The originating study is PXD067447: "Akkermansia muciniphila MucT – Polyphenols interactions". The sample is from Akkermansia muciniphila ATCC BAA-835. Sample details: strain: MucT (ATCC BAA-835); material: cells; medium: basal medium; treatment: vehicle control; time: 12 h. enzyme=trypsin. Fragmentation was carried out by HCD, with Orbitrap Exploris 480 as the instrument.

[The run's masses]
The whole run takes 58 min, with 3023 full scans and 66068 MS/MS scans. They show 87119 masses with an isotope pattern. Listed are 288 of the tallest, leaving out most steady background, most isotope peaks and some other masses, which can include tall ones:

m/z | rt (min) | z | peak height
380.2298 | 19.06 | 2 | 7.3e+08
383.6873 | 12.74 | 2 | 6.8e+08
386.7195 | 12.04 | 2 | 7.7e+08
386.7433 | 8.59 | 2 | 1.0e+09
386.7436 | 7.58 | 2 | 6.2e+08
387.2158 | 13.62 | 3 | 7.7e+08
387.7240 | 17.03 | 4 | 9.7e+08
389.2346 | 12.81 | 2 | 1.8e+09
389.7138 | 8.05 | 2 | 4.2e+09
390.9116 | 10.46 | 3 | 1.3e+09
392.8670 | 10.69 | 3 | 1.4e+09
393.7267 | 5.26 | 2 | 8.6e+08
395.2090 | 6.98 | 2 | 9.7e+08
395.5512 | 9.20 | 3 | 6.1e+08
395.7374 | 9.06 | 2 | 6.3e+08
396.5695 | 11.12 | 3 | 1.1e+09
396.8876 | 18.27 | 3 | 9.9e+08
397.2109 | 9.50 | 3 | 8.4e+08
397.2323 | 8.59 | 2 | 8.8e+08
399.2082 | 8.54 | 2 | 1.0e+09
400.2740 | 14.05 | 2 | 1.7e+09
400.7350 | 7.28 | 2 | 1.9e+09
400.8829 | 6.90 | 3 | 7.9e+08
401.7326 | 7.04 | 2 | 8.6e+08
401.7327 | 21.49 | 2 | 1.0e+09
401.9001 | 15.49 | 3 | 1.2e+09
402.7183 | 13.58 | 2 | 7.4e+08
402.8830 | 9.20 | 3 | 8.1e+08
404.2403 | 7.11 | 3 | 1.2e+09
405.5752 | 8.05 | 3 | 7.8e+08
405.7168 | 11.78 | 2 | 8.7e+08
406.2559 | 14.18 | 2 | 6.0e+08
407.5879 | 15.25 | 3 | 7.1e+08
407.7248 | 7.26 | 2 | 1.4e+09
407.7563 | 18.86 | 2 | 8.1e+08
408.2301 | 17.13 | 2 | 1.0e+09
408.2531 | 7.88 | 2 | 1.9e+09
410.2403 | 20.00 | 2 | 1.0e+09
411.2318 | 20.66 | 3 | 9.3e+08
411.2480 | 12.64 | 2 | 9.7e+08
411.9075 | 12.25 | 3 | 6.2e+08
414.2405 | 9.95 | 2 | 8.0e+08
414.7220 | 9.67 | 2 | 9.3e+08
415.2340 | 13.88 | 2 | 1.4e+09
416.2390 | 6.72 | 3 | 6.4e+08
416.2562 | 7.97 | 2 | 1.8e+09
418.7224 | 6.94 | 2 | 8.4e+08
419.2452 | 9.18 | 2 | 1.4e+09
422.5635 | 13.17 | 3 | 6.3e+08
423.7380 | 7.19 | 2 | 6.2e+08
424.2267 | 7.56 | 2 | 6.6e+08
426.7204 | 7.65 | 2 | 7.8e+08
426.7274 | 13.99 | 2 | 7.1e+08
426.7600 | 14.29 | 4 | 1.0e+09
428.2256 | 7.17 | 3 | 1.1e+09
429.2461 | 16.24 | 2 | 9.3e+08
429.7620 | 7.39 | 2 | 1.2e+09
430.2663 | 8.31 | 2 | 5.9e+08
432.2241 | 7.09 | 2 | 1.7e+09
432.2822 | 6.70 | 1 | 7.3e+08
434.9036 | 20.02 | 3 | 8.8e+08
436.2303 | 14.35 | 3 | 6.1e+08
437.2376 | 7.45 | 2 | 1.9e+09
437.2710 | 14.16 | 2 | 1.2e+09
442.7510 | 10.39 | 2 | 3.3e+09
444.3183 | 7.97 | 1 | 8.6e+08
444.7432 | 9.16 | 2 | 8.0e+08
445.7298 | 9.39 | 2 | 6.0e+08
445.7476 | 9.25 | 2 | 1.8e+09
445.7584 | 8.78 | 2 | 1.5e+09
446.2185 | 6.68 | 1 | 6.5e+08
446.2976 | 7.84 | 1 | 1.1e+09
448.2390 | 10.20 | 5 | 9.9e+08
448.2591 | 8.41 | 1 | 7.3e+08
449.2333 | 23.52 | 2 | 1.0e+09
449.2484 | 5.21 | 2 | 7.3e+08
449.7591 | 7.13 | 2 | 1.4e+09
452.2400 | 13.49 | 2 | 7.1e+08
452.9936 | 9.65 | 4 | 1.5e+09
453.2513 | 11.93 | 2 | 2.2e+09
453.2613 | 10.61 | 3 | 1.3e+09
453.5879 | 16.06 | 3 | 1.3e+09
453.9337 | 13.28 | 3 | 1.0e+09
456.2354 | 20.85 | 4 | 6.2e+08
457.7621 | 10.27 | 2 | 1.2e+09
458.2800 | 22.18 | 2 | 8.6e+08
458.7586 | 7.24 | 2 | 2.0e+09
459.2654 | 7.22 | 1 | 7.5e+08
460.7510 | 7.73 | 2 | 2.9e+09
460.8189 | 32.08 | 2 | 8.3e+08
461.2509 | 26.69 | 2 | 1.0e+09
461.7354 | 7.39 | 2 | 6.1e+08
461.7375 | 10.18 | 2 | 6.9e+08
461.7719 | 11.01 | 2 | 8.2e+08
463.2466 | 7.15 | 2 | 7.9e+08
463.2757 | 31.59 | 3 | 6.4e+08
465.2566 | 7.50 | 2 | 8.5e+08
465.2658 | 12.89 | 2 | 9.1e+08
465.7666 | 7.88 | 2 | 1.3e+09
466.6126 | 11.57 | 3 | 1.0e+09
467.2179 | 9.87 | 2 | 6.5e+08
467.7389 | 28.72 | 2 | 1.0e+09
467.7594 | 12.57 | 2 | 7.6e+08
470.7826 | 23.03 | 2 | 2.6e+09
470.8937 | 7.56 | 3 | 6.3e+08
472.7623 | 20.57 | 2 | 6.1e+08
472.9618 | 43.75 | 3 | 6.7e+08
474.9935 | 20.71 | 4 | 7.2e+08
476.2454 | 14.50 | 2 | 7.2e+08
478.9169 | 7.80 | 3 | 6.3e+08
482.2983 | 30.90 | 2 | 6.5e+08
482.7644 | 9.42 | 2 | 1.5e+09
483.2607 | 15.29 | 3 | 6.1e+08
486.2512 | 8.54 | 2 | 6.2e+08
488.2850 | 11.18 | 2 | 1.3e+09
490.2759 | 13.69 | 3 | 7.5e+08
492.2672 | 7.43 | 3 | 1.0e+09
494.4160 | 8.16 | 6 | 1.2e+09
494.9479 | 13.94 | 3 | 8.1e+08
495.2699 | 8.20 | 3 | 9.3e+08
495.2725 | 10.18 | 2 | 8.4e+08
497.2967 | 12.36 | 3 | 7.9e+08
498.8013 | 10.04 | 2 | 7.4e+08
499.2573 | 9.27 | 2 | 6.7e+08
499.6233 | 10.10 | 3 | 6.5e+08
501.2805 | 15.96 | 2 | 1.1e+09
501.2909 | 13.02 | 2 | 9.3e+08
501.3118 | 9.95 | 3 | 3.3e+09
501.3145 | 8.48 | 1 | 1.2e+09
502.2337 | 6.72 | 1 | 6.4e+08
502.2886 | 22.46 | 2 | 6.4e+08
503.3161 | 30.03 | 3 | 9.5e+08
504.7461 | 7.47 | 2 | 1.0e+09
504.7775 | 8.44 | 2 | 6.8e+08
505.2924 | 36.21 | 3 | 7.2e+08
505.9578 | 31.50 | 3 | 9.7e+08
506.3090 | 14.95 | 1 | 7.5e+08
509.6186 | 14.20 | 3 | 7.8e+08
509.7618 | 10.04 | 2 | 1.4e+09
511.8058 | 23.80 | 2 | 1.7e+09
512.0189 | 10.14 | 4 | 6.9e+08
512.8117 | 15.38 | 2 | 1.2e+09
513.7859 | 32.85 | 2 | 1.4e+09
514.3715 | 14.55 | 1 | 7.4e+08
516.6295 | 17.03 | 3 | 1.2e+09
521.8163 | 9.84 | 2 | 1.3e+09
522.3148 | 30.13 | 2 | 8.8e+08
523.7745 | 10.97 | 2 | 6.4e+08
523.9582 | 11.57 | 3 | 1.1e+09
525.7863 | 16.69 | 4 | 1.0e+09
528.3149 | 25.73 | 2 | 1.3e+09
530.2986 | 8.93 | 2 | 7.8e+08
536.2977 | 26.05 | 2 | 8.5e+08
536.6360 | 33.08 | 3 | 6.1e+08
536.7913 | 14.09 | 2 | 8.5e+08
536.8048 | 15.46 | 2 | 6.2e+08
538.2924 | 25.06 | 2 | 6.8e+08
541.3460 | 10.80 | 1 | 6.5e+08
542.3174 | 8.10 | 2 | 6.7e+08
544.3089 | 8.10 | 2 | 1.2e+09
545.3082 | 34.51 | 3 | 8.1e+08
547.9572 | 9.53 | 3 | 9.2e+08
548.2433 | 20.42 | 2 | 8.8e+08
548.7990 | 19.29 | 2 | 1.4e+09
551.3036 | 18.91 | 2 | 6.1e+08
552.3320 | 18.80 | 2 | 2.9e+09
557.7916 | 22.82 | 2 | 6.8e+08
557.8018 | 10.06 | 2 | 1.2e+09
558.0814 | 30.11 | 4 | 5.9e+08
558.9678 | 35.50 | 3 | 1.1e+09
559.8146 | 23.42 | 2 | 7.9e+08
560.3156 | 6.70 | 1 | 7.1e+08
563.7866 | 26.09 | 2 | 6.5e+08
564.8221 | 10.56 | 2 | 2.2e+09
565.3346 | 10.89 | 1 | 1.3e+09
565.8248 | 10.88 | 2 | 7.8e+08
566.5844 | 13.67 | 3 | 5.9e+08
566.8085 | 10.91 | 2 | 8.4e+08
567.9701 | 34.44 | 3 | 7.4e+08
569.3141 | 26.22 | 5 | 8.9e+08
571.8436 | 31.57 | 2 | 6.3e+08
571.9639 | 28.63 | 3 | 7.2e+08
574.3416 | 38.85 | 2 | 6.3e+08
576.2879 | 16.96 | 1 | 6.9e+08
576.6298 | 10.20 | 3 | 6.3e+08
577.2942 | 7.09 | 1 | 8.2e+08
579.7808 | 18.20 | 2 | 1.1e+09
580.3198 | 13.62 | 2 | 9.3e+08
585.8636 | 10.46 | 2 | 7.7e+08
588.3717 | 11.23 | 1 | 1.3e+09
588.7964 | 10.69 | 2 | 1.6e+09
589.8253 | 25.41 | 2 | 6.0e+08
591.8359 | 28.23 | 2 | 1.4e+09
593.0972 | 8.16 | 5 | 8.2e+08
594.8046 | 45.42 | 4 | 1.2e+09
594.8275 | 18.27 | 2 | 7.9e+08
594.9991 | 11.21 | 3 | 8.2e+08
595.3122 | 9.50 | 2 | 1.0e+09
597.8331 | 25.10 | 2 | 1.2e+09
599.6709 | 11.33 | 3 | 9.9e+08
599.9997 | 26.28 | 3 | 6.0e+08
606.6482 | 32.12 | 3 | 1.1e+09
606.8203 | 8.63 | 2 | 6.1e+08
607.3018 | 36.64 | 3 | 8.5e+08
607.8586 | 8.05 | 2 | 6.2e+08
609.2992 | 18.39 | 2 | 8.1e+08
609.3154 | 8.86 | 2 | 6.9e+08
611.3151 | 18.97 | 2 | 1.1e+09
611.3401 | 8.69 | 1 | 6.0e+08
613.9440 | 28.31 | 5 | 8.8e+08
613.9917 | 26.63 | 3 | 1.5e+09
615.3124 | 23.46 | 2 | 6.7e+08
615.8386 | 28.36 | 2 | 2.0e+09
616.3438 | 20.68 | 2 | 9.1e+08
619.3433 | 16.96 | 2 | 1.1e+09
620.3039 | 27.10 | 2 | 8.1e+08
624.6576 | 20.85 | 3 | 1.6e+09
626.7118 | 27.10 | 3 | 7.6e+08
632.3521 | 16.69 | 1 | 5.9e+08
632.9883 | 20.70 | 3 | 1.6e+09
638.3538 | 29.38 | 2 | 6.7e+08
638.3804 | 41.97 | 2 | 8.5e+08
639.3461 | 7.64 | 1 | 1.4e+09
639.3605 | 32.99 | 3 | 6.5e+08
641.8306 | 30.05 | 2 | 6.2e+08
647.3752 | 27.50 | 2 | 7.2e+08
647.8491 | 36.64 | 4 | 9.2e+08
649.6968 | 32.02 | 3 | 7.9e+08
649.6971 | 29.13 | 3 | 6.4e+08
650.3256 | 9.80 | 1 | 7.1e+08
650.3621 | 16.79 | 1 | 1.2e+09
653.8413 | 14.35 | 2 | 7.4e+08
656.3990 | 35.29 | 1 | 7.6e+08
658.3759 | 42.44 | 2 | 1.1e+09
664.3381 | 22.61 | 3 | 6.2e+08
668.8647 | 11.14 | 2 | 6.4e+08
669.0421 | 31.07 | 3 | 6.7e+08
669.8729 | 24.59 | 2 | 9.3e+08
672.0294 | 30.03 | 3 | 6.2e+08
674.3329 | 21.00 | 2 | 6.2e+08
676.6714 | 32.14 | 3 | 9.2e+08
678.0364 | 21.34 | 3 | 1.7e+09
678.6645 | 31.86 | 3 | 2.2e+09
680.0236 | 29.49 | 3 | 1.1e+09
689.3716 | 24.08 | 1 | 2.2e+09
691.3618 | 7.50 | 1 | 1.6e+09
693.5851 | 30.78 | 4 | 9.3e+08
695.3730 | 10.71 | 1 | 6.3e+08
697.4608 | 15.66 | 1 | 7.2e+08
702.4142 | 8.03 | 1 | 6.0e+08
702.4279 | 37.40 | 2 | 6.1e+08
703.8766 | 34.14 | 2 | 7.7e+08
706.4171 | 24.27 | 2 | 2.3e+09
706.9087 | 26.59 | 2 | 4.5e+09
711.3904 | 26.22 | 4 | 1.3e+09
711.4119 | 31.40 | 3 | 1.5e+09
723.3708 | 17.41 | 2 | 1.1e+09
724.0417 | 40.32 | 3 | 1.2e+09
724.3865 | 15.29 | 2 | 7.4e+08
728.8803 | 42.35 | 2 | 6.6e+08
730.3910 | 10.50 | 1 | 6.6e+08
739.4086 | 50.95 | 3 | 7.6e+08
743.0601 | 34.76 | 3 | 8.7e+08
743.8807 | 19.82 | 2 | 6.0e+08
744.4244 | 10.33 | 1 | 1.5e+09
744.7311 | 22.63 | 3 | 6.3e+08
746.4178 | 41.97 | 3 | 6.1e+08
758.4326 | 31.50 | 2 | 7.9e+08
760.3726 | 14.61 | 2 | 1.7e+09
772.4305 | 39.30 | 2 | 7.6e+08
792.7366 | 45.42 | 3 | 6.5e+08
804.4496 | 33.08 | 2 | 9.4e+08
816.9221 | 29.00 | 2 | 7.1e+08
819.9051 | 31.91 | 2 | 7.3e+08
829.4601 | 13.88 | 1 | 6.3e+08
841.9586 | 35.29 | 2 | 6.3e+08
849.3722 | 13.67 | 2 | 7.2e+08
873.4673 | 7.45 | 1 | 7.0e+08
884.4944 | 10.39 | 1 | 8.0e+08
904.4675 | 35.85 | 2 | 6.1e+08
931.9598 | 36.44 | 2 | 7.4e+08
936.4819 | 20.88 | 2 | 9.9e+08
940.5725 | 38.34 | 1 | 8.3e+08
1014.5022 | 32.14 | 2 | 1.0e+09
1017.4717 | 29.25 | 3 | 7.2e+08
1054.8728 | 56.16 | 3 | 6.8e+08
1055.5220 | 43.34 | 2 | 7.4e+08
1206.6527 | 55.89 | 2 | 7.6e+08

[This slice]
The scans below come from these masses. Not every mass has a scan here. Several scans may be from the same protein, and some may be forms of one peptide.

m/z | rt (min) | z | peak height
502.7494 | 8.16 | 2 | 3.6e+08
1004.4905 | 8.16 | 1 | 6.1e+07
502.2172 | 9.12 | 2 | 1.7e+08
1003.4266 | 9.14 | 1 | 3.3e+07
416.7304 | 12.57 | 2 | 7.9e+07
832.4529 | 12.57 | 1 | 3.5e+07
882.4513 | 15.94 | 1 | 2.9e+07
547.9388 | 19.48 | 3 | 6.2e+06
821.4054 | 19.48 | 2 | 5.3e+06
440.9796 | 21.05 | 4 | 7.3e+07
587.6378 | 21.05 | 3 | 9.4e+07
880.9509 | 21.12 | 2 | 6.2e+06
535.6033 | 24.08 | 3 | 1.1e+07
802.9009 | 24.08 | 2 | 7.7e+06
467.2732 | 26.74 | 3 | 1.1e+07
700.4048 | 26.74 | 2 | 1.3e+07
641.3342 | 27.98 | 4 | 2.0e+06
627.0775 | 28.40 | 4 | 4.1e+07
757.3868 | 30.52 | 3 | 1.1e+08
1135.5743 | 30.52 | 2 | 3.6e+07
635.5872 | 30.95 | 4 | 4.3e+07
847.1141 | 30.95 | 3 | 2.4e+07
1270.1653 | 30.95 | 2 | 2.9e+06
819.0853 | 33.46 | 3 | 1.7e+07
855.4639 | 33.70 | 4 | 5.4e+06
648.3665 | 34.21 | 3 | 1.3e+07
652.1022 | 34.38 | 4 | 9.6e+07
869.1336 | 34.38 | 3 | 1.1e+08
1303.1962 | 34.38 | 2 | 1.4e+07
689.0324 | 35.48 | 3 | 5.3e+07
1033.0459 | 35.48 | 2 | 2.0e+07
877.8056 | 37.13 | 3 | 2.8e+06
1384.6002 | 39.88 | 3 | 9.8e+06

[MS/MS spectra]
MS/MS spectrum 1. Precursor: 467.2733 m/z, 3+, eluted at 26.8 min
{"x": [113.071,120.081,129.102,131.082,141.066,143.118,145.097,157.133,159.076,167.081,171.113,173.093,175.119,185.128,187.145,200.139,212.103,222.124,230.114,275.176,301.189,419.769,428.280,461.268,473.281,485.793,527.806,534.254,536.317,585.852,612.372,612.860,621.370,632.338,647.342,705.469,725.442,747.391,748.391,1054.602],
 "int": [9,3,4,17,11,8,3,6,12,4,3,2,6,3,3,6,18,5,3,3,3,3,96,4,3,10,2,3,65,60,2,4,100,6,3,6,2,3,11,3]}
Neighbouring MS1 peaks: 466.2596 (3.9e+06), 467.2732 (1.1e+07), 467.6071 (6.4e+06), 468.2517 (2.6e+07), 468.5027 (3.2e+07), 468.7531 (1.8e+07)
Explained peaks: 175.119 (y1 +R) | 473.281 (y4 +AIN) | 428.280 (y7++ +IRL) | 485.793 (y8++ +D) | 536.317 (y9++ +T) | 585.852 (y10++ +V) | 621.370 (y11++ +A) | 159.076 (b2 +GT) | 230.114 (b3 +A) | 725.442 (y6-NH3) | 419.769 (y7-NH3++) | 1054.602 (y9-NH3) | 527.806 (y9-NH3++) | 612.860 (y11-NH3++) | 141.066 (b2-H2O) | 212.103 (b3-H2O) | 131.082 (a2) | 461.268 (p-H2O+++) | 143.118 (int AV-CO) | 145.097 (int TA-CO) | 157.133 (int LA-CO) | 171.113 (int AV) | 173.093 (int TA) | 185.128 (int LA)
Best hit: GTAVTDIRLAINR
Estimated probability: 99%
Source protein: Single-stranded DNA-binding protein (Amuc_1863, B2UN66)

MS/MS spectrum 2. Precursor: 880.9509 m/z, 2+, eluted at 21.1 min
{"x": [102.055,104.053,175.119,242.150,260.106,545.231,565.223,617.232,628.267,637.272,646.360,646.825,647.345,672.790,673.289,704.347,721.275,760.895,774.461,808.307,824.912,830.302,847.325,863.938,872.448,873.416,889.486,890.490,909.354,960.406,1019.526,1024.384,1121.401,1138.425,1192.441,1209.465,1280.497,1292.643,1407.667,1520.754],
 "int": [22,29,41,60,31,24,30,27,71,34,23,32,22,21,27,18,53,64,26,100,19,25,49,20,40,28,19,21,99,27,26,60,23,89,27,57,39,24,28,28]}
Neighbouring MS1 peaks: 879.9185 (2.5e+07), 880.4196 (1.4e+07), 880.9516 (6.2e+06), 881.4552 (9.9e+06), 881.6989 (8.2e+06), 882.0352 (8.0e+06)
Explained peaks: 175.119 (y1 +R) | 646.360 (y6) | 774.461 (y7 +K) | 889.486 (y8 +D) | 242.150 (b2 +LQ) | 102.055 (Imm-E) | 890.490 (y8 13C)
Best hit: LQLDSWEDKASGQKR
Estimated probability: 90%
Source protein: Single-stranded DNA-binding protein (Amuc_1863, B2UN66)

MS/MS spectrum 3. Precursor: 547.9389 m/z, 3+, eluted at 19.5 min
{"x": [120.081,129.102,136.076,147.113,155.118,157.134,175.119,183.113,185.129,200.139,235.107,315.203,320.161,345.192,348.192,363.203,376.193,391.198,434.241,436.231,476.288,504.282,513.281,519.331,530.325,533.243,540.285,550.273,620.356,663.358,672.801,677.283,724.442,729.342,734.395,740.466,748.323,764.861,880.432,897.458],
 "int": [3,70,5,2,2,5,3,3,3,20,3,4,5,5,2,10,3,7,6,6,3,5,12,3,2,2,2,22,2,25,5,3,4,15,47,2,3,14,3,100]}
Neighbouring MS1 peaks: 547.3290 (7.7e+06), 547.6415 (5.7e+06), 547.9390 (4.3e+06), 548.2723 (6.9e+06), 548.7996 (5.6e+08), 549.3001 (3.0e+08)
Explained peaks: 175.119 (y1 +R) | 391.198 (y3 +SE) | 677.283 (y6 +GDN) | 748.323 (y7 +A) | 672.801 (y11++) | 729.342 (y12++ +I) | 764.861 (y13++ +A) | 185.129 (b2 +LA) | 157.134 (a2) | 136.076 (Imm-Y)
Best hit: LAINRYYAGDNSER
Estimated probability: 90%
Source protein: Single-stranded DNA-binding protein (Amuc_1863, B2UN66)
Looks chimeric with: AKYAINGFGR/2 at m/z 548.80, with 200.139 (b2) | 363.203 (b3) | 434.241 (b4) | 436.231 (y4) | 550.273 (y5) | 663.358 (y6) | 734.395 (y7) | 897.458 (y8)

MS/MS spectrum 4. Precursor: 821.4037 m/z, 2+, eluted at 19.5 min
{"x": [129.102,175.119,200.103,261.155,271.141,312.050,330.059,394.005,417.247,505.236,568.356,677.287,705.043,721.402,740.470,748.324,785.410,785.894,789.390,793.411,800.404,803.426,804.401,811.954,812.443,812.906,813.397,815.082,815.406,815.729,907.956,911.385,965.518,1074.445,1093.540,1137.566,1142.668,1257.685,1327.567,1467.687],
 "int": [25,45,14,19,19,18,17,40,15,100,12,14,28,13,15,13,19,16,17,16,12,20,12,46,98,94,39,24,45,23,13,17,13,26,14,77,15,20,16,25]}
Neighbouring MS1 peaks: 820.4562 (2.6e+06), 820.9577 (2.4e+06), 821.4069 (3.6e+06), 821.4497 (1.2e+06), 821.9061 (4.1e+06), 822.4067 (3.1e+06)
The same neutral mass as scan 3, at another charge and at about the same time. The peaks in common include that scan's y1, y6 and y7.
Explained peaks: 175.119 (y1 +R) | 505.236 (y4 +NSE) | 677.287 (y6 +GD) | 748.324 (y7 +A) | 911.385 (y8 +Y) | 1074.445 (y9 +Y) | 568.356 (b5) | 965.518 (b8 +YYA) | 1137.566 (b10 +GD) | 1467.687 (b13 +NSE) | 1327.567 (y11-NH3)
Best hit: LAINRYYAGDNSER
Estimated probability: 90%
Source protein: Single-stranded DNA-binding protein (Amuc_1863, B2UN66)

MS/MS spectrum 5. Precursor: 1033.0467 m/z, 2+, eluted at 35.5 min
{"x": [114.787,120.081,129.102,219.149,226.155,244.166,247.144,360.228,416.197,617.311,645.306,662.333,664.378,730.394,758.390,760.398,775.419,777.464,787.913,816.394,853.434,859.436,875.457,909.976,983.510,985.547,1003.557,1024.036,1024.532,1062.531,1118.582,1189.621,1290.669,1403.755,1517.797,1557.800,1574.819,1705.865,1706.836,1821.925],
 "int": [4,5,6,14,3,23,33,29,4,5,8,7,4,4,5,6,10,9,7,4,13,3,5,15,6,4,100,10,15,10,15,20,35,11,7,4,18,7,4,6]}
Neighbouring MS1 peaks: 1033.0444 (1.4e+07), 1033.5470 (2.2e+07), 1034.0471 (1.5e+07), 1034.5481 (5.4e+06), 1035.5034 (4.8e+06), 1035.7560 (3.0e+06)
Explained peaks: 244.166 (y2 +PK) | 664.378 (y5 +RYT) | 777.464 (y6 +L) | 1003.557 (y8 +PE) | 1118.582 (y9 +D) | 1189.621 (y10 +A) | 1290.669 (y11 +T) | 1403.755 (y12 +L) | 1517.797 (y13 +N) | 1574.819 (y14 +G) | 787.913 (y14++) | 1705.865 (y15 +M) | 853.434 (y15++) | 909.976 (y16++ +L) | 983.510 (y17++ +F) | 247.144 (b2 +VF) | 360.228 (b3 +L) | 662.333 (b6 +MGN) | 775.419 (b7 +L) | 1062.531 (b10 +TAD) | 1557.800 (b14) | 1821.925 (b16 +YT) | 129.102 (y1-H2O) | 226.155 (y2-H2O) | 985.547 (y8-H2O) | 645.306 (b6-NH3) | 758.390 (b7-NH3) | 859.436 (b8-NH3) | 219.149 (a2) | 1024.036 (p-H2O++) | 1024.532 (p-NH3++) | 416.197 (int LMGN) | 760.398 (int PELRYT) | 120.081 (Imm-F)
Best hit: VFLMGNLTADPELRYTPK
Estimated probability: 99%
Source protein: Single-stranded DNA-binding protein (Amuc_1863, B2UN66)

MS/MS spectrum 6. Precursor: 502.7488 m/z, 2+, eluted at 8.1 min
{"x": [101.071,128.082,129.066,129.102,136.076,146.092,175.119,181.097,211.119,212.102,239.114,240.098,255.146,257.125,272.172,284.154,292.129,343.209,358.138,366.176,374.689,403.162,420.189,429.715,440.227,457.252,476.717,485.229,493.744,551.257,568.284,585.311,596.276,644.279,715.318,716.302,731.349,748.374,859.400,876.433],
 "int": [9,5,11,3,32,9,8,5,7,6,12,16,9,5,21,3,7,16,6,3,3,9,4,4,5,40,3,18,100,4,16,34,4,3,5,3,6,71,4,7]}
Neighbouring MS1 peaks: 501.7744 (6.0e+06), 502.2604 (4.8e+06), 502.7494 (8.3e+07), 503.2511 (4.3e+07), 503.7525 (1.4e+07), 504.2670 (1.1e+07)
Explained peaks: 175.119 (y1 +R) | 272.172 (y2 +P) | 343.209 (y3 +A) | 457.252 (y4 +N) | 585.311 (y5 +Q) | 748.374 (y6 +Y) | 374.689 (y6++) | 876.433 (y7 +Q) | 257.125 (b2 +QQ) | 420.189 (b3 +Y) | 255.146 (y2-NH3) | 440.227 (y4-NH3) | 568.284 (y5-NH3) | 731.349 (y6-NH3) | 366.176 (y6-NH3++) | 859.400 (y7-NH3) | 239.114 (b2-H2O) | 240.098 (b2-NH3) | 403.162 (b3-NH3) | 644.279 (b5-H2O) | 715.318 (b6-H2O) | 716.302 (b6-NH3) | 101.071 (a1) | 493.744 (p-H2O++) | 292.129 (int QY) | 136.076 (Imm-Y)
Best hit: QQYQNAPR
Estimated probability: 99%
Source protein: Single-stranded DNA-binding protein (Amuc_1863, B2UN66)

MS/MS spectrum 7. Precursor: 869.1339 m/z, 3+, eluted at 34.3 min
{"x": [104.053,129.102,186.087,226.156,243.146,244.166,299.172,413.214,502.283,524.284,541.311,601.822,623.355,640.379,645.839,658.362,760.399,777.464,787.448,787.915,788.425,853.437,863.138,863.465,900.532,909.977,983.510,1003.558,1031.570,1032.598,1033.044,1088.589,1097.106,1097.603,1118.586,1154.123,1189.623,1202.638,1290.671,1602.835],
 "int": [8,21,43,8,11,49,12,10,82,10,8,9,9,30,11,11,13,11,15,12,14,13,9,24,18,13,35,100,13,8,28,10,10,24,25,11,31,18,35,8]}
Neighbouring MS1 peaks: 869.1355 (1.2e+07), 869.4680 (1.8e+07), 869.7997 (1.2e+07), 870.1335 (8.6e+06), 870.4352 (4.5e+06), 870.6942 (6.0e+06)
Relative to scan 5, the neutral mass is about 540.30 Da heavier. The peaks in common include that scan's y8, y9, y10, y11, y14++, y15++, y16++ and y17++. Moved by the same mass: that scan's b2 to 787.448 (b7 here), b3 to 900.532 (b8 here), b6 to 1202.638 (b11 here), b10 to 1602.835 (b15 here).
Explained peaks: 244.166 (y2 +PK) | 777.464 (y6) | 1003.558 (y8 +PE) | 502.283 (y8++) | 1118.586 (y9 +D) | 1189.623 (y10 +A) | 1290.671 (y11 +T) | 645.839 (y11++) | 787.915 (y14++ +GNL) | 853.437 (y15++ +M) | 909.977 (y16++ +L) | 983.510 (y17++ +F) | 1033.044 (y18++ +V) | 1154.123 (y20++ +NK) | 186.087 (b2 +AN) | 299.172 (b3 +L) | 413.214 (b4 +N) | 541.311 (b5 +K) | 640.379 (b6 +V) | 787.448 (b7 +F) | 900.532 (b8 +L) | 1031.570 (b9 +M) | 1088.589 (b10 +G) | 1202.638 (b11 +N) | 601.822 (b11++) | 658.362 (b12++ +L) | 1602.835 (b15 +TAD) | 129.102 (y1-H2O) | 226.156 (y2-H2O) | 524.284 (b5-NH3) | 623.355 (b6-NH3) | 863.138 (p-H2O+++) | 863.465 (p-NH3+++) | 243.146 (int NK) | 760.399 (int PELRYT) | 104.053 (Imm-M)
Best hit: ANLNKVFLMGNLTADPELRYTPK
Estimated probability: 99%
Source protein: Single-stranded DNA-binding protein (Amuc_1863, B2UN66)

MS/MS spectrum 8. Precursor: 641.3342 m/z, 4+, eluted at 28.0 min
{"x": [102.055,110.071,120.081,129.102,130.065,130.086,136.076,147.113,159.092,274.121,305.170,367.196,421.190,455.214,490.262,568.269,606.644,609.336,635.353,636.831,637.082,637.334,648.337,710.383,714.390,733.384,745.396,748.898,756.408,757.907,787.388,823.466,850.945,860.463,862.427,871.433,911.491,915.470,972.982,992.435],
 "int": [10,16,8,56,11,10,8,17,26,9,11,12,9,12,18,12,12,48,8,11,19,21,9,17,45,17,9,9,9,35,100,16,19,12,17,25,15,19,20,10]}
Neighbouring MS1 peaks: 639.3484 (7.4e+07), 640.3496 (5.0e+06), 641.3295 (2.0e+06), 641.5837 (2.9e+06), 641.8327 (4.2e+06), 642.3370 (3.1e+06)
Explained peaks: 147.113 (y1 +K) | 490.262 (y5) | 733.384 (y7 +DK) | 367.196 (y7++) | 862.427 (y8 +E) | 568.269 (y10++ +SW) | 606.644 (y16+++) | 745.396 (b7) | 714.390 (b13++) | 757.907 (b14++ +S) | 850.945 (b15++ +W) | 915.470 (b16++ +E) | 972.982 (b17++ +D) | 129.102 (y1-H2O) | 130.086 (y1-NH3) | 748.898 (b14-H2O++) | 636.831 (p-H2O++++) | 637.082 (p-NH3++++) | 102.055 (Imm-E) | 120.081 (Imm-F) | 159.092 (Imm-W) | 637.334 (p-NH3++++ 13C)
Best hit: GRGVFVEGRLQLDSWEDKASGQK
Estimated probability: 90%
Source protein: Single-stranded DNA-binding protein (Amuc_1863, B2UN66)

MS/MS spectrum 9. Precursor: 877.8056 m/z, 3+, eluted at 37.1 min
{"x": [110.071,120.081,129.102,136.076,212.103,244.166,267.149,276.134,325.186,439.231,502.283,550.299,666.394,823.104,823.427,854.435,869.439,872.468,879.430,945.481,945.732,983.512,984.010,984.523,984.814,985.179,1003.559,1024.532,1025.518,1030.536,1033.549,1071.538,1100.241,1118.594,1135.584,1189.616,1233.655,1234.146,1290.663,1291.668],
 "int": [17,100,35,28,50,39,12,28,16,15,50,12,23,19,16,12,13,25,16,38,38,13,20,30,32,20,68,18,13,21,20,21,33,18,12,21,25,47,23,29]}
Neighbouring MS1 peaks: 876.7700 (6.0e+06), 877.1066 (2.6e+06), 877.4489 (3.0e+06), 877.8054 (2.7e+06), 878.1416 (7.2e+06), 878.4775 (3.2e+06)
Explained peaks: 244.166 (y2 +PK) | 1003.559 (y8) | 502.283 (y8++) | 1118.594 (y9 +D) | 1189.616 (y10 +A) | 1290.663 (y11 +T) | 983.512 (y17++) | 212.103 (b2 +(+26)-AN) | 325.186 (b3 +L) | 439.231 (b4 +N) | 666.394 (b6 +KV) | 984.523 (b18++) | 129.102 (y1-H2O) | 1024.532 (y18-NH3++) | 550.299 (b5-NH3) | 1135.584 (b20-NH3++) | 1234.146 (b22-H2O++) | 120.081 (Imm-F) | 136.076 (Imm-Y) | 984.010 (y17++ 13C) | 1291.668 (y11 13C)
Best hit: (+26)-ANLNKVFLMGNLTADPELRYTPK
Estimated probability: 40%
Close rivals: other [60%]
Source protein: Single-stranded DNA-binding protein (Amuc_1863, B2UN66), if the peptide is right

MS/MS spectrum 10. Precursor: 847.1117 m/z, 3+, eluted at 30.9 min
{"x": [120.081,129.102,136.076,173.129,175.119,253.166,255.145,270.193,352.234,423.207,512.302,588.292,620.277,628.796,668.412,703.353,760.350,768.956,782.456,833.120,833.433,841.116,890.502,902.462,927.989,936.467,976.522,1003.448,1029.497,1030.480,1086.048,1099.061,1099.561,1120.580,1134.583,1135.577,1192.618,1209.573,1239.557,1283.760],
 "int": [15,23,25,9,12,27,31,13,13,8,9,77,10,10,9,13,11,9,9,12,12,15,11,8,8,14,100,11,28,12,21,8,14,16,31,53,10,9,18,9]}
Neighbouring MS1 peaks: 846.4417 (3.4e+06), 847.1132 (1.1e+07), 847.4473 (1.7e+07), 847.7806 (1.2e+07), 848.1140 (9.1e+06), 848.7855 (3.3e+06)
Explained peaks: 175.119 (y1 +R) | 588.292 (y6) | 760.350 (y8 +GD) | 628.796 (y13++) | 936.467 (y18++) | 1029.497 (y20++ +GE) | 1086.048 (y21++ +I) | 1135.577 (y22++ +V) | 270.193 (b2 +LR) | 668.412 (b6) | 782.456 (b7 +N) | 512.302 (b9++ +IQ) | 1283.760 (b11 +LF) | 768.956 (b13++ +PR) | 890.502 (b16++ +GGE) | 976.522 (b18++ +GD) | 1099.061 (b21++ +MGG) | 1134.583 (b22++ +A) | 255.145 (y2-NH3) | 1239.557 (y13-NH3) | 620.277 (y13-NH3++) | 253.166 (b2-NH3) | 352.234 (b3-NH3) | 841.116 (p-H2O+++) | 120.081 (Imm-F) | 1099.561 (b21++ 13C)
Best hit: LRVIGENIQLFPRGGEGDMGGAPR
Estimated probability: 99%
Source protein: Single-stranded DNA-binding protein (Amuc_1863, B2UN66)

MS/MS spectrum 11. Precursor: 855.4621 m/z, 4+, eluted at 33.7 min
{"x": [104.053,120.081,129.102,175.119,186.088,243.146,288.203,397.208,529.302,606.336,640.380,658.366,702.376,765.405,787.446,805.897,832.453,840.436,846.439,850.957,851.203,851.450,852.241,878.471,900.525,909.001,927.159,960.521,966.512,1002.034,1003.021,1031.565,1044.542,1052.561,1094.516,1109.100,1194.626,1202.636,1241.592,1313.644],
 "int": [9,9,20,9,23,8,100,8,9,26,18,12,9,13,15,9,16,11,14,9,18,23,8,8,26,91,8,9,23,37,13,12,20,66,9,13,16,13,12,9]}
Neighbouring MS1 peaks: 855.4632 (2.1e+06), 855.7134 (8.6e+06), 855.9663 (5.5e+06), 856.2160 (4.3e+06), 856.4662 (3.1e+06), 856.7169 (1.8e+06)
Compared with scan 7, this peptide measures about 813.44 Da heavier. The peaks in common include that scan's b2, b6, b7, b8, b9, b11 and b12++. Shifted by that mass, divided by the ion's charge: scan 7's y8++ to 909.001 (y16++ here), y11++ to 1052.561 (y19++ here), y14++ to 1194.626 (y22++ here).
Explained peaks: 175.119 (y1 +R) | 288.203 (y2 +I) | 832.453 (y8) | 529.302 (y10++ +PK) | 909.001 (y16++) | 606.336 (y16+++) | 966.512 (y17++ +D) | 1002.034 (y18++ +A) | 1052.561 (y19++ +T) | 1109.100 (y20++ +L) | 1194.626 (y22++ +GN) | 840.436 (y23+++ +M) | 927.159 (y25+++ +FL) | 186.088 (b2 +AN) | 640.380 (b6) | 787.446 (b7 +F) | 900.525 (b8 +L) | 1031.565 (b9 +M) | 1202.636 (b11 +GN) | 658.366 (b12++ +L) | 1044.542 (b29+++) | 850.957 (p-H2O++++) | 851.203 (p-NH3++++) | 243.146 (int NK) | 104.053 (Imm-M) | 120.081 (Imm-F) | 851.450 (p-NH3++++ 13C)
Best hit: ANLNKVFLMGNLTADPELRYTPKGTAVTDIR
Estimated probability: 90%
Source protein: Single-stranded DNA-binding protein (Amuc_1863, B2UN66)

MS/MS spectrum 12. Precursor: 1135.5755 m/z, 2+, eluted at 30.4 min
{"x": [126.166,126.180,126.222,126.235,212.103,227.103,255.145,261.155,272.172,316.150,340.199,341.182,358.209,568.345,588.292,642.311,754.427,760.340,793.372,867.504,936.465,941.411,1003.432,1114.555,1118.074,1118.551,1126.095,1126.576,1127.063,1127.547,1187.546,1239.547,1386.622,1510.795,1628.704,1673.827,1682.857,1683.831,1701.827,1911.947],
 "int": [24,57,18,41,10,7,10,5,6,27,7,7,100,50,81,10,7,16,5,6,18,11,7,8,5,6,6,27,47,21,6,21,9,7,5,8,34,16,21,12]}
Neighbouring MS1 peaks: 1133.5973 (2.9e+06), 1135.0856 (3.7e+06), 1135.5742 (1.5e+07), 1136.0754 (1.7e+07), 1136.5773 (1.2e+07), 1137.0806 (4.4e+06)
Against scan 10, this peptide measures about 269.18 Da lighter. Recurring here: that scan's y6, y8 and y18++.
Explained peaks: 272.172 (y2 +PR) | 588.292 (y6) | 760.340 (y8 +GD) | 1003.432 (y11 +GGE) | 936.465 (y18++) | 867.504 (b8) | 1510.795 (b14) | 1682.857 (b16 +GD) | 255.145 (y2-NH3) | 1239.547 (y13-NH3) | 1386.622 (y14-NH3) | 1126.576 (p-H2O++) | 1127.063 (p-NH3++)
Best hit: VIGENIQLFPRGGEGDMGGAPR
Estimated probability: 90%
Source protein: Single-stranded DNA-binding protein (Amuc_1863, B2UN66)

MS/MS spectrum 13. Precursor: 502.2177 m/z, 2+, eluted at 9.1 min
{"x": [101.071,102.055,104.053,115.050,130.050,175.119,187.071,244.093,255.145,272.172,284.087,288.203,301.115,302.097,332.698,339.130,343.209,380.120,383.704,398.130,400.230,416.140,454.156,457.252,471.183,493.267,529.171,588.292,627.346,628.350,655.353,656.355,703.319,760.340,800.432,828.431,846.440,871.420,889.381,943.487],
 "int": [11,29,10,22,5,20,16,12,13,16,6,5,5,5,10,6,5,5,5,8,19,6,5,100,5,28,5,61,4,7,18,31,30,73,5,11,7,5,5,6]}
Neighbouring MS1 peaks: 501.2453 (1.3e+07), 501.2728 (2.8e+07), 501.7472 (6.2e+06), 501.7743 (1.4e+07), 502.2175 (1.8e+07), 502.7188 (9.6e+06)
Compared with scan 12, the neutral mass is about 1266.72 Da lighter. The peaks in common include that scan's y2, y6 and y8. Moved by the same mass: that scan's b16 to 416.140 (b5 here).
Explained peaks: 175.119 (y1 +R) | 272.172 (y2 +P) | 343.209 (y3 +A) | 400.230 (y4 +G) | 457.252 (y5 +G) | 588.292 (y6 +M) | 703.319 (y7 +D) | 760.340 (y8 +G) | 889.381 (y9 +E) | 115.050 (b2 +GG) | 244.093 (b3 +E) | 301.115 (b4 +G) | 416.140 (b5 +D) | 255.145 (y2-NH3) | 398.130 (b5-H2O) | 529.171 (b6-H2O) | 187.071 (int GE) | 284.087 (int EGD-H2O) | 302.097 (int EGD) | 102.055 (Imm-E) | 104.053 (Imm-M)
Best hit: GGEGDMGGAPR
Estimated probability: 99%
Source protein: Single-stranded DNA-binding protein (Amuc_1863, B2UN66)

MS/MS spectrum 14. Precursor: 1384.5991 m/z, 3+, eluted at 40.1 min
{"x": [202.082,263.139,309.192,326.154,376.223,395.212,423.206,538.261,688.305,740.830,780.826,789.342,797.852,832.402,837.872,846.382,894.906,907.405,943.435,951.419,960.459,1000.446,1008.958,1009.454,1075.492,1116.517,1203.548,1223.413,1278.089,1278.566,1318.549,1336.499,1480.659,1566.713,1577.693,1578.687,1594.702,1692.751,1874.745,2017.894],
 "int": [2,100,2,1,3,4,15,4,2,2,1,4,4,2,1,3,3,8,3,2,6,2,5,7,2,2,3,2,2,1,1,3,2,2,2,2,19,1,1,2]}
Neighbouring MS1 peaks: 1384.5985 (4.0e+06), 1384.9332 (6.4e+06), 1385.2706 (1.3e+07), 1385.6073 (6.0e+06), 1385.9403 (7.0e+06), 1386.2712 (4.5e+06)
Explained peaks: 263.139 (y2 +PF) | 376.223 (y3 +I) | 202.082 (b2 +SN) | 907.405 (b8) | 1075.492 (b10 +PA) | 1203.548 (b11 +Q) | 1480.659 (b13 +NY) | 740.830 (b13++) | 1594.702 (b14 +N) | 797.852 (b14++) | 846.382 (b15++ +P) | 894.906 (b16++ +P) | 943.435 (b17++ +P) | 1008.958 (b18++ +M) | 789.342 (b14-NH3++) | 837.872 (b15-NH3++) | 1000.446 (b18-NH3++) | 1566.713 (a14) | 326.154 (int PPM) | 423.206 (int PPPM) | 538.261 (int PPTNQ) | 688.305 (int PAQNYN) | 1009.454 (b18++ 13C)
Best hit: SNNYGQSRPAQNYNPPPMPPTNQPSNDFGDMDDEIPF
Estimated probability: 90%
Source protein: Single-stranded DNA-binding protein (Amuc_1863, B2UN66)

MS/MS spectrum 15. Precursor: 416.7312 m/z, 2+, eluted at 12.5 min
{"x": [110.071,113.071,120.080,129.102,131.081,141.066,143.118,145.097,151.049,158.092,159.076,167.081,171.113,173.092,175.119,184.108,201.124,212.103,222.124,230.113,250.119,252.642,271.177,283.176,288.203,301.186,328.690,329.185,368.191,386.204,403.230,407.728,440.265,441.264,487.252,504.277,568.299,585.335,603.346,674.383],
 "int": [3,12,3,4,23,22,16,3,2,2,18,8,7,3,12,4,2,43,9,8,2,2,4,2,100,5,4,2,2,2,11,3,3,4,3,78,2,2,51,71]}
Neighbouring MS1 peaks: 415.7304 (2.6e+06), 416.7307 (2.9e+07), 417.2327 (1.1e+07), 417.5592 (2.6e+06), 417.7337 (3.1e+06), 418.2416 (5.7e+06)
Against scan 1, the neutral mass is about 567.35 Da lighter. Shared peaks include scan 1's b2, b3 and y1. Shifted by that mass, divided by the ion's charge: scan 1's y9++ to 252.642 (y4++ here).
Explained peaks: 175.119 (y1 +R) | 288.203 (y2 +I) | 403.230 (y3 +D) | 504.277 (y4 +T) | 252.642 (y4++) | 603.346 (y5 +V) | 674.383 (y6 +A) | 159.076 (b2 +GT) | 230.113 (b3 +A) | 329.185 (b4 +V) | 158.092 (y1-NH3) | 271.177 (y2-NH3) | 386.204 (y3-NH3) | 487.252 (y4-NH3) | 585.335 (y5-H2O) | 328.690 (y6-H2O++) | 141.066 (b2-H2O) | 212.103 (b3-H2O) | 131.081 (a2) | 301.186 (a4) | 407.728 (p-H2O++) | 143.118 (int AV-CO) | 145.097 (int TA-CO) | 171.113 (int AV) | 173.092 (int TA) | 201.124 (int VT)
Best hit: GTAVTDIR
Estimated probability: 99%
Source protein: Single-stranded DNA-binding protein (Amuc_1863, B2UN66)

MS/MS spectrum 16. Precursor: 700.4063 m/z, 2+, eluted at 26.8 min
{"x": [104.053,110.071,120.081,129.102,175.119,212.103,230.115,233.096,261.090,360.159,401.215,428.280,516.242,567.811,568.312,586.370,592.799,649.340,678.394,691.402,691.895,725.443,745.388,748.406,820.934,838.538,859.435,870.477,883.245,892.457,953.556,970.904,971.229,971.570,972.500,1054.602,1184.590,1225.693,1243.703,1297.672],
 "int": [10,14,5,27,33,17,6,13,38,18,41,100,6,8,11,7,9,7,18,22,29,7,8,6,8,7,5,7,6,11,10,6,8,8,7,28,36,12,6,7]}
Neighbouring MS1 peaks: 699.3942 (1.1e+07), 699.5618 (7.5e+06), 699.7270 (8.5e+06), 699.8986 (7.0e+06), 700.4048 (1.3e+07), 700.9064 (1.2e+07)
The same neutral mass as scan 1, at another charge and at about the same time. Shared peaks include that scan's b3, y1 and y7++.
Explained peaks: 175.119 (y1 +R) | 586.370 (y5) | 428.280 (y7++ +IR) | 230.115 (b3 +GTA) | 1225.693 (b12) | 725.443 (y6-NH3) | 838.538 (y7-NH3) | 953.556 (y8-NH3) | 1054.602 (y9-NH3) | 212.103 (b3-H2O) | 691.402 (p-H2O++) | 691.895 (p-NH3++)
Best hit: GTAVTDIRLAINR
Estimated probability: 90%
Source protein: Single-stranded DNA-binding protein (Amuc_1863, B2UN66)

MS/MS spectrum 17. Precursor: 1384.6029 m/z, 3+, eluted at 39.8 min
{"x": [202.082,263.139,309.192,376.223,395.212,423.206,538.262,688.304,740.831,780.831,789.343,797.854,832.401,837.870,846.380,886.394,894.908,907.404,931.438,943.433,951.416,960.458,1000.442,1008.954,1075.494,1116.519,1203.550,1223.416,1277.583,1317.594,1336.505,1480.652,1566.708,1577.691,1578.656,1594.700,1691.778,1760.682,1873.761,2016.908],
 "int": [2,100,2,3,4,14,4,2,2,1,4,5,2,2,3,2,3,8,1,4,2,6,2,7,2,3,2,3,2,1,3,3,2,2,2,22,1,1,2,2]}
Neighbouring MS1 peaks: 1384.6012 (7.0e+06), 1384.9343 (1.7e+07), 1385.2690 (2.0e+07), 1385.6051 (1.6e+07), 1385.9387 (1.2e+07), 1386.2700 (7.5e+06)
Same precursor as scan 14 and at about the same time. Shared peaks include that scan's b14, b14++, b15++, b16++, b17++, b18++, y2 and y3.
Explained peaks: 263.139 (y2 +PF) | 376.223 (y3 +I) | 202.082 (b2 +SN) | 907.404 (b8) | 1075.494 (b10 +PA) | 1203.550 (b11 +Q) | 1317.594 (b12 +N) | 1480.652 (b13 +Y) | 740.831 (b13++) | 1594.700 (b14 +N) | 797.854 (b14++) | 846.380 (b15++ +P) | 894.908 (b16++ +P) | 943.433 (b17++ +P) | 2016.908 (b18 +M) | 1008.954 (b18++) | 1277.583 (b23++) | 789.343 (b14-NH3++) | 837.870 (b15-NH3++) | 886.394 (b16-NH3++) | 1000.442 (b18-NH3++) | 1566.708 (a14) | 423.206 (int PPPM) | 538.262 (int PPTNQ) | 688.304 (int PAQNYN)
Best hit: SNNYGQSRPAQNYNPPPMPPTNQPSNDFGDMDDEIPF
Estimated probability: 90%
Source protein: Single-stranded DNA-binding protein (Amuc_1863, B2UN66)

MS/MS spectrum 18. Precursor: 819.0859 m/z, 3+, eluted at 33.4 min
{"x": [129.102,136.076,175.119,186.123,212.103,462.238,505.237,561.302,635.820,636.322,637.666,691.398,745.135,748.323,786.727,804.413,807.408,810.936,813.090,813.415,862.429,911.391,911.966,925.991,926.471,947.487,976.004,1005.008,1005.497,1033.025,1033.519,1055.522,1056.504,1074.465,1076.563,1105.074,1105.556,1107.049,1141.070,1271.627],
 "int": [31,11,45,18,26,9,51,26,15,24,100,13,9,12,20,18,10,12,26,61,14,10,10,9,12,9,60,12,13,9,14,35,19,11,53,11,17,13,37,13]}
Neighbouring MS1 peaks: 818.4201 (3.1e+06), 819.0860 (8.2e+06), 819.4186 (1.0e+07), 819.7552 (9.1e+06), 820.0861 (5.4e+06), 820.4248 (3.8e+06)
Relative to scan 4, this peptide measures about 813.44 Da heavier. Shared peaks include scan 4's y1, y4, y7, y8 and y9.
Explained peaks: 175.119 (y1 +R) | 505.237 (y4 +NSE) | 748.323 (y7 +AGD) | 911.391 (y8 +Y) | 1074.465 (y9 +Y) | 691.398 (b13++) | 976.004 (b18++) | 1033.025 (b19++ +N) | 1076.563 (b20++ +S) | 1141.070 (b21++ +E) | 947.487 (y16-NH3++) | 1005.008 (y17-NH3++) | 1055.522 (y18-NH3++) | 1105.074 (y19-NH3++) | 212.103 (b3-H2O) | 813.090 (p-H2O+++) | 813.415 (p-NH3+++) | 136.076 (Imm-Y) | 1033.519 (b19++ 13C)
Best hit: GTAVTDIRLAINRYYAGDNSER
Estimated probability: 90%
Source protein: Single-stranded DNA-binding protein (Amuc_1863, B2UN66)

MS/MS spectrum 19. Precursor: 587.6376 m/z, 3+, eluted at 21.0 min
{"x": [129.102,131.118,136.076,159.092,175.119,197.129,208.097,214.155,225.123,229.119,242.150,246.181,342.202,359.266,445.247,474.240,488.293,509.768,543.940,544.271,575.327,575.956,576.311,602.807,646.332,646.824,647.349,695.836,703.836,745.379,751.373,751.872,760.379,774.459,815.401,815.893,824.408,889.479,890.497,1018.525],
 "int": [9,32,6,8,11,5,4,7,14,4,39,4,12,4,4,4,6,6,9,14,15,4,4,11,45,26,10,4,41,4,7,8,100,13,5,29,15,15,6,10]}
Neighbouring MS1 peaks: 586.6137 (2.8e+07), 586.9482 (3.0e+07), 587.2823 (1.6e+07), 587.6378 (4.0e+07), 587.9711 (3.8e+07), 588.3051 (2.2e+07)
Same neutral mass as scan 2, in a different charge state and at about the same time. Recurring here: scan 2's b2, y1, y7 and y8.
Explained peaks: 175.119 (y1 +R) | 488.293 (y4 +GQK) | 575.327 (y5 +S) | 774.459 (y7 +KA) | 889.479 (y8 +D) | 445.247 (y8++) | 1018.525 (y9 +E) | 509.768 (y9++) | 602.807 (y10++ +W) | 703.836 (y12++ +DS) | 760.379 (y13++ +L) | 824.408 (y14++ +Q) | 242.150 (b2 +LQ) | 751.373 (y13-H2O++) | 751.872 (y13-NH3++) | 815.401 (y14-H2O++) | 815.893 (y14-NH3++) | 225.123 (b2-NH3) | 214.155 (a2) | 229.119 (int LD) | 159.092 (Imm-W)
Best hit: LQLDSWEDKASGQKR
Estimated probability: 99%
Source protein: Single-stranded DNA-binding protein (Amuc_1863, B2UN66)

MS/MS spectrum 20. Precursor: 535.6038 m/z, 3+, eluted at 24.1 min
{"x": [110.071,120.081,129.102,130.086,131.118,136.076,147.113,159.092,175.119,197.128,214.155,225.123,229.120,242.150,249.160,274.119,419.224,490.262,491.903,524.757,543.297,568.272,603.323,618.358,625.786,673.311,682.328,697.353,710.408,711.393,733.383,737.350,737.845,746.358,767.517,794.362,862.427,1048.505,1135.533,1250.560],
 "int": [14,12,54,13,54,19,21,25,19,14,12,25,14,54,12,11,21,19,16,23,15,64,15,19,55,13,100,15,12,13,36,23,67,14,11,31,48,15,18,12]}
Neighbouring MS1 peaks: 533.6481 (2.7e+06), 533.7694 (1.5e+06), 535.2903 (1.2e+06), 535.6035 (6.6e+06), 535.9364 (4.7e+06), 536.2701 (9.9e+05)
Relative to scan 2, this peptide measures about 156.10 Da lighter. Shared peaks include scan 2's b2. Moved by the same mass: that scan's y6 to 490.262 (y5 here), y7 to 618.358 (y6 here), y8 to 733.383 (y7 here).
Explained peaks: 147.113 (y1 +K) | 419.224 (y4 +SGQ) | 490.262 (y5 +A) | 618.358 (y6 +K) | 733.383 (y7 +D) | 862.427 (y8 +E) | 1048.505 (y9 +W) | 524.757 (y9++) | 1135.533 (y10 +S) | 568.272 (y10++) | 1250.560 (y11 +D) | 625.786 (y11++) | 682.328 (y12++ +L) | 746.358 (y13++ +Q) | 242.150 (b2 +LQ) | 129.102 (y1-H2O) | 130.086 (y1-NH3) | 737.350 (y13-H2O++) | 737.845 (y13-NH3++) | 225.123 (b2-NH3) | 214.155 (a2) | 229.120 (int LD) | 274.119 (int SW) | 159.092 (Imm-W)
Best hit: LQLDSWEDKASGQK
Estimated probability: 99%
Source protein: Single-stranded DNA-binding protein (Amuc_1863, B2UN66)

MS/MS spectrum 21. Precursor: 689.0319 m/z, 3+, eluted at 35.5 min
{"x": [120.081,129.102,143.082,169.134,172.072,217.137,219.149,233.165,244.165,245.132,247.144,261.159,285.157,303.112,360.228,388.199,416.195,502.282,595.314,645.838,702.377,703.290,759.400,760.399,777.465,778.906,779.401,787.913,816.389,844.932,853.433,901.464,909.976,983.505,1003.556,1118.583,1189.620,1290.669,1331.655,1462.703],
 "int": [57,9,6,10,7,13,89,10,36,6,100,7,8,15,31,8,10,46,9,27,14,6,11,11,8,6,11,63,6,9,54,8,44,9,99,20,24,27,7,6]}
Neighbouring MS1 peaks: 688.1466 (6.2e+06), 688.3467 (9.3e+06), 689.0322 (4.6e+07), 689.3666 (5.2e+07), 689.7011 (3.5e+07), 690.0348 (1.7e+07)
Same neutral mass as scan 5, in a different charge state and at about the same time. Recurring here: scan 5's y8, y9, y10, y11, y14++, y15++, y16++ and y17++.
Explained peaks: 244.165 (y2 +PK) | 777.465 (y6) | 1003.556 (y8 +PE) | 502.282 (y8++) | 1118.583 (y9 +D) | 1189.620 (y10 +A) | 595.314 (y10++) | 1290.669 (y11 +T) | 645.838 (y11++) | 702.377 (y12++ +L) | 759.400 (y13++ +N) | 787.913 (y14++ +G) | 853.433 (y15++ +M) | 909.976 (y16++ +L) | 983.505 (y17++ +F) | 247.144 (b2 +VF) | 360.228 (b3 +L) | 779.401 (b14++) | 129.102 (y1-H2O) | 778.906 (y14-H2O++) | 901.464 (y16-NH3++) | 219.149 (a2) | 172.072 (int GN) | 217.137 (int LM-CO) | 233.165 (int FL-CO) | 245.132 (int LM) | 261.159 (int FL) | 285.157 (int GNL) | 303.112 (int MGN) | 416.195 (int LMGN) | 760.399 (int PELRYT) | 120.081 (Imm-F)
Best hit: VFLMGNLTADPELRYTPK
Estimated probability: 99%
Source protein: Single-stranded DNA-binding protein (Amuc_1863, B2UN66)

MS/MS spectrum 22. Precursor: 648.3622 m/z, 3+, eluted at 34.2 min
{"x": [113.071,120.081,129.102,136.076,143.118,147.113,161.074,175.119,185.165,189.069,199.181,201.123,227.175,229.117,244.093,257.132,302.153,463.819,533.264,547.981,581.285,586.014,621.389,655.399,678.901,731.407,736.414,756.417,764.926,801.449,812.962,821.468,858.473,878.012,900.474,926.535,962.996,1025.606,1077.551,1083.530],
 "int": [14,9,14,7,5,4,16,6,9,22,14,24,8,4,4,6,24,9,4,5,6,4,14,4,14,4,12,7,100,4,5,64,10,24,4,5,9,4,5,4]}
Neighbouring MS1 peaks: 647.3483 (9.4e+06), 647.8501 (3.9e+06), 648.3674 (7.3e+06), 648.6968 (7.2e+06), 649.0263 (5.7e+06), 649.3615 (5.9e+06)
Explained peaks: 175.119 (y1 +R) | 463.819 (y8++) | 621.389 (y11++ +SLD) | 678.901 (y12++ +D) | 736.414 (y13++ +D) | 764.926 (y14++ +G) | 821.468 (y15++ +L) | 547.981 (y15+++) | 878.012 (y16++ +L) | 189.069 (b2 +GM) | 302.153 (b3 +L) | 756.417 (y14-NH3++) | 812.962 (y15-NH3++) | 161.074 (a2) | 199.181 (int LL-CO) | 201.123 (int SL) | 227.175 (int LL) | 229.117 (int LD)
Best hit: GMLLGDDSLDRLKLGIAR
Estimated probability: 90%
Source protein: Ankyrin (Amuc_1548, B2ULI2)

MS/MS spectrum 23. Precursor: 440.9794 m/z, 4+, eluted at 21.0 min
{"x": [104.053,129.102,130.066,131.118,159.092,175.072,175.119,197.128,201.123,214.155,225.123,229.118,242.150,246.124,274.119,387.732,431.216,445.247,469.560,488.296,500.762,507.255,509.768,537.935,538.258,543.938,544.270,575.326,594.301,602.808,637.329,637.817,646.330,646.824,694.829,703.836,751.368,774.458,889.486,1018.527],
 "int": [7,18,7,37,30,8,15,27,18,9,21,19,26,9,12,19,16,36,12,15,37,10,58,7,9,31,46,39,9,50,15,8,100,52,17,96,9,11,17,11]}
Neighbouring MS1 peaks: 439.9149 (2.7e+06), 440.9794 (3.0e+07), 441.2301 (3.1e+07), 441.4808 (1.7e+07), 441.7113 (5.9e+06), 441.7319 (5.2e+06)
The same neutral mass as scan 2, at another charge and at about the same time. Shared peaks include that scan's b2, y1, y7 and y8.
Explained peaks: 175.119 (y1 +R) | 488.296 (y4 +GQK) | 575.326 (y5 +S) | 774.458 (y7 +KA) | 387.732 (y7++) | 889.486 (y8 +D) | 445.247 (y8++) | 1018.527 (y9 +E) | 509.768 (y9++) | 602.808 (y10++ +W) | 431.216 (y11+++ +S) | 703.836 (y12++ +D) | 469.560 (y12+++) | 507.255 (y13+++ +L) | 242.150 (b2 +LQ) | 500.762 (y9-H2O++) | 694.829 (y12-H2O++) | 751.368 (y13-H2O++) | 225.123 (b2-NH3) | 214.155 (a2) | 201.123 (int LD-CO) | 229.118 (int LD) | 246.124 (int SW-CO) | 274.119 (int SW) | 159.092 (Imm-W)
Best hit: LQLDSWEDKASGQKR
Estimated probability: 99%
Source protein: Single-stranded DNA-binding protein (Amuc_1863, B2UN66)

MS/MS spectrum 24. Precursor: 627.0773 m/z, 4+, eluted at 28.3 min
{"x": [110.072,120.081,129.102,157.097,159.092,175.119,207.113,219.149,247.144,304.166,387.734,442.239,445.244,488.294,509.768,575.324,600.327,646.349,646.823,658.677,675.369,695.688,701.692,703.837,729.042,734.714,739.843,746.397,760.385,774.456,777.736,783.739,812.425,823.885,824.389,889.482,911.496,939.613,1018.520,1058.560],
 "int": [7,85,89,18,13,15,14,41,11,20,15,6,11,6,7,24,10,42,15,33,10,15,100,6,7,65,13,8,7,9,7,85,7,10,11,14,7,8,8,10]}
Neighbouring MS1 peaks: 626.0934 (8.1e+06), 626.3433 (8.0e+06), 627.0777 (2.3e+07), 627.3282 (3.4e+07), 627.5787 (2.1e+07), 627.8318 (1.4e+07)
Relative to scan 19, the neutral mass is about 744.39 Da heavier. The peaks in common include scan 19's y5, y7, y8, y8++, y9, y9++, y12++ and y13++.
Explained peaks: 175.119 (y1 +R) | 488.294 (y4 +GQK) | 575.324 (y5 +S) | 774.456 (y7 +KA) | 387.734 (y7++) | 889.482 (y8 +D) | 445.244 (y8++) | 1018.520 (y9 +E) | 509.768 (y9++) | 703.837 (y12++ +DSW) | 760.385 (y13++ +L) | 658.677 (y17+++) | 701.692 (y18+++ +E) | 734.714 (y19+++ +V) | 783.739 (y20+++ +F) | 157.097 (b2 +GV) | 304.166 (b3 +F) | 777.736 (b21+++) | 129.102 (a2) | 219.149 (int VF-CO) | 247.144 (int VF) | 442.239 (int VEGR) | 120.081 (Imm-F) | 159.092 (Imm-W)
Best hit: GVFVEGRLQLDSWEDKASGQKR
Estimated probability: 99%
Source protein: Single-stranded DNA-binding protein (Amuc_1863, B2UN66)

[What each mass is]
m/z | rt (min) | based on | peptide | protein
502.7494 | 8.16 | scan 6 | QQYQNAPR | Single-stranded DNA-binding protein (B2UN66)
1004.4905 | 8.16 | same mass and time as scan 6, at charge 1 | QQYQNAPR | Single-stranded DNA-binding protein (B2UN66)
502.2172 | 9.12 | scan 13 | GGEGDMGGAPR | Single-stranded DNA-binding protein (B2UN66)
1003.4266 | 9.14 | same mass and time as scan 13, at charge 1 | GGEGDMGGAPR | Single-stranded DNA-binding protein (B2UN66)
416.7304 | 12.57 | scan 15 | GTAVTDIR | Single-stranded DNA-binding protein (B2UN66)
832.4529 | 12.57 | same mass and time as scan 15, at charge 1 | GTAVTDIR | Single-stranded DNA-binding protein (B2UN66)
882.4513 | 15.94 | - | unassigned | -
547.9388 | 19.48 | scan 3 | LAINRYYAGDNSER | Single-stranded DNA-binding protein (B2UN66)
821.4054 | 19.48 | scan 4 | LAINRYYAGDNSER | Single-stranded DNA-binding protein (B2UN66)
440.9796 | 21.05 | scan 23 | LQLDSWEDKASGQKR | Single-stranded DNA-binding protein (B2UN66)
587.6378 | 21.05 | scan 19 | LQLDSWEDKASGQKR | Single-stranded DNA-binding protein (B2UN66)
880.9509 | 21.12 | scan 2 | LQLDSWEDKASGQKR | Single-stranded DNA-binding protein (B2UN66)
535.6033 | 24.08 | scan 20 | LQLDSWEDKASGQK | Single-stranded DNA-binding protein (B2UN66)
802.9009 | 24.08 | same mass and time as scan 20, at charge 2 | LQLDSWEDKASGQK | Single-stranded DNA-binding protein (B2UN66)
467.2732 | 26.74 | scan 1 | GTAVTDIRLAINR | Single-stranded DNA-binding protein (B2UN66)
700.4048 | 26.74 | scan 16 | GTAVTDIRLAINR | Single-stranded DNA-binding protein (B2UN66)
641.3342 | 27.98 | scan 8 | GRGVFVEGRLQLDSWEDKASGQK | Single-stranded DNA-binding protein (B2UN66)
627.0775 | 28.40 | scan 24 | GVFVEGRLQLDSWEDKASGQKR | Single-stranded DNA-binding protein (B2UN66)
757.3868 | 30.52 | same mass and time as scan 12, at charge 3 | VIGENIQLFPRGGEGDMGGAPR | Single-stranded DNA-binding protein (B2UN66)
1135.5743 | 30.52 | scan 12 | VIGENIQLFPRGGEGDMGGAPR | Single-stranded DNA-binding protein (B2UN66)
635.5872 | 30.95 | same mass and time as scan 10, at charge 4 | LRVIGENIQLFPRGGEGDMGGAPR | Single-stranded DNA-binding protein (B2UN66)
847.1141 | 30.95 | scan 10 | LRVIGENIQLFPRGGEGDMGGAPR | Single-stranded DNA-binding protein (B2UN66)
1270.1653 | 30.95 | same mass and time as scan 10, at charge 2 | LRVIGENIQLFPRGGEGDMGGAPR | Single-stranded DNA-binding protein (B2UN66)
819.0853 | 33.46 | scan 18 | GTAVTDIRLAINRYYAGDNSER | Single-stranded DNA-binding protein (B2UN66)
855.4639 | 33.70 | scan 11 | ANLNKVFLMGNLTADPELRYTPKGTAVTDIR | Single-stranded DNA-binding protein (B2UN66)
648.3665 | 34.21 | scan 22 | GMLLGDDSLDRLKLGIAR | Ankyrin (B2ULI2)
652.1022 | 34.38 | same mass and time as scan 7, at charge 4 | ANLNKVFLMGNLTADPELRYTPK | Single-stranded DNA-binding protein (B2UN66)
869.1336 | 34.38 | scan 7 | ANLNKVFLMGNLTADPELRYTPK | Single-stranded DNA-binding protein (B2UN66)
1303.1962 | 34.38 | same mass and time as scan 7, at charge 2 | ANLNKVFLMGNLTADPELRYTPK | Single-stranded DNA-binding protein (B2UN66)
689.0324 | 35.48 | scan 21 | VFLMGNLTADPELRYTPK | Single-stranded DNA-binding protein (B2UN66)
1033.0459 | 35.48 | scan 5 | VFLMGNLTADPELRYTPK | Single-stranded DNA-binding protein (B2UN66)
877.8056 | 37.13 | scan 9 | (+26)-ANLNKVFLMGNLTADPELRYTPK (only a guess) | Single-stranded DNA-binding protein (B2UN66), if the peptide is right
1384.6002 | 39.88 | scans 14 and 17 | SNNYGQSRPAQNYNPPPMPPTNQPSNDFGDMDDEIPF | Single-stranded DNA-binding protein (B2UN66)

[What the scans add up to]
- Scans 1, 2, 3, 4, 5, 6, 7, 8, 10, 11, 12, 13, 14, 15, 16, 17, 18, 19, 20, 21, 23 and 24: 16 peptides of Single-stranded DNA-binding protein (Amuc_1863, B2UN66). These scans cover residues 2-46, 72-95 and 98-166 of its 166 residues. Scan 9 may belong here too.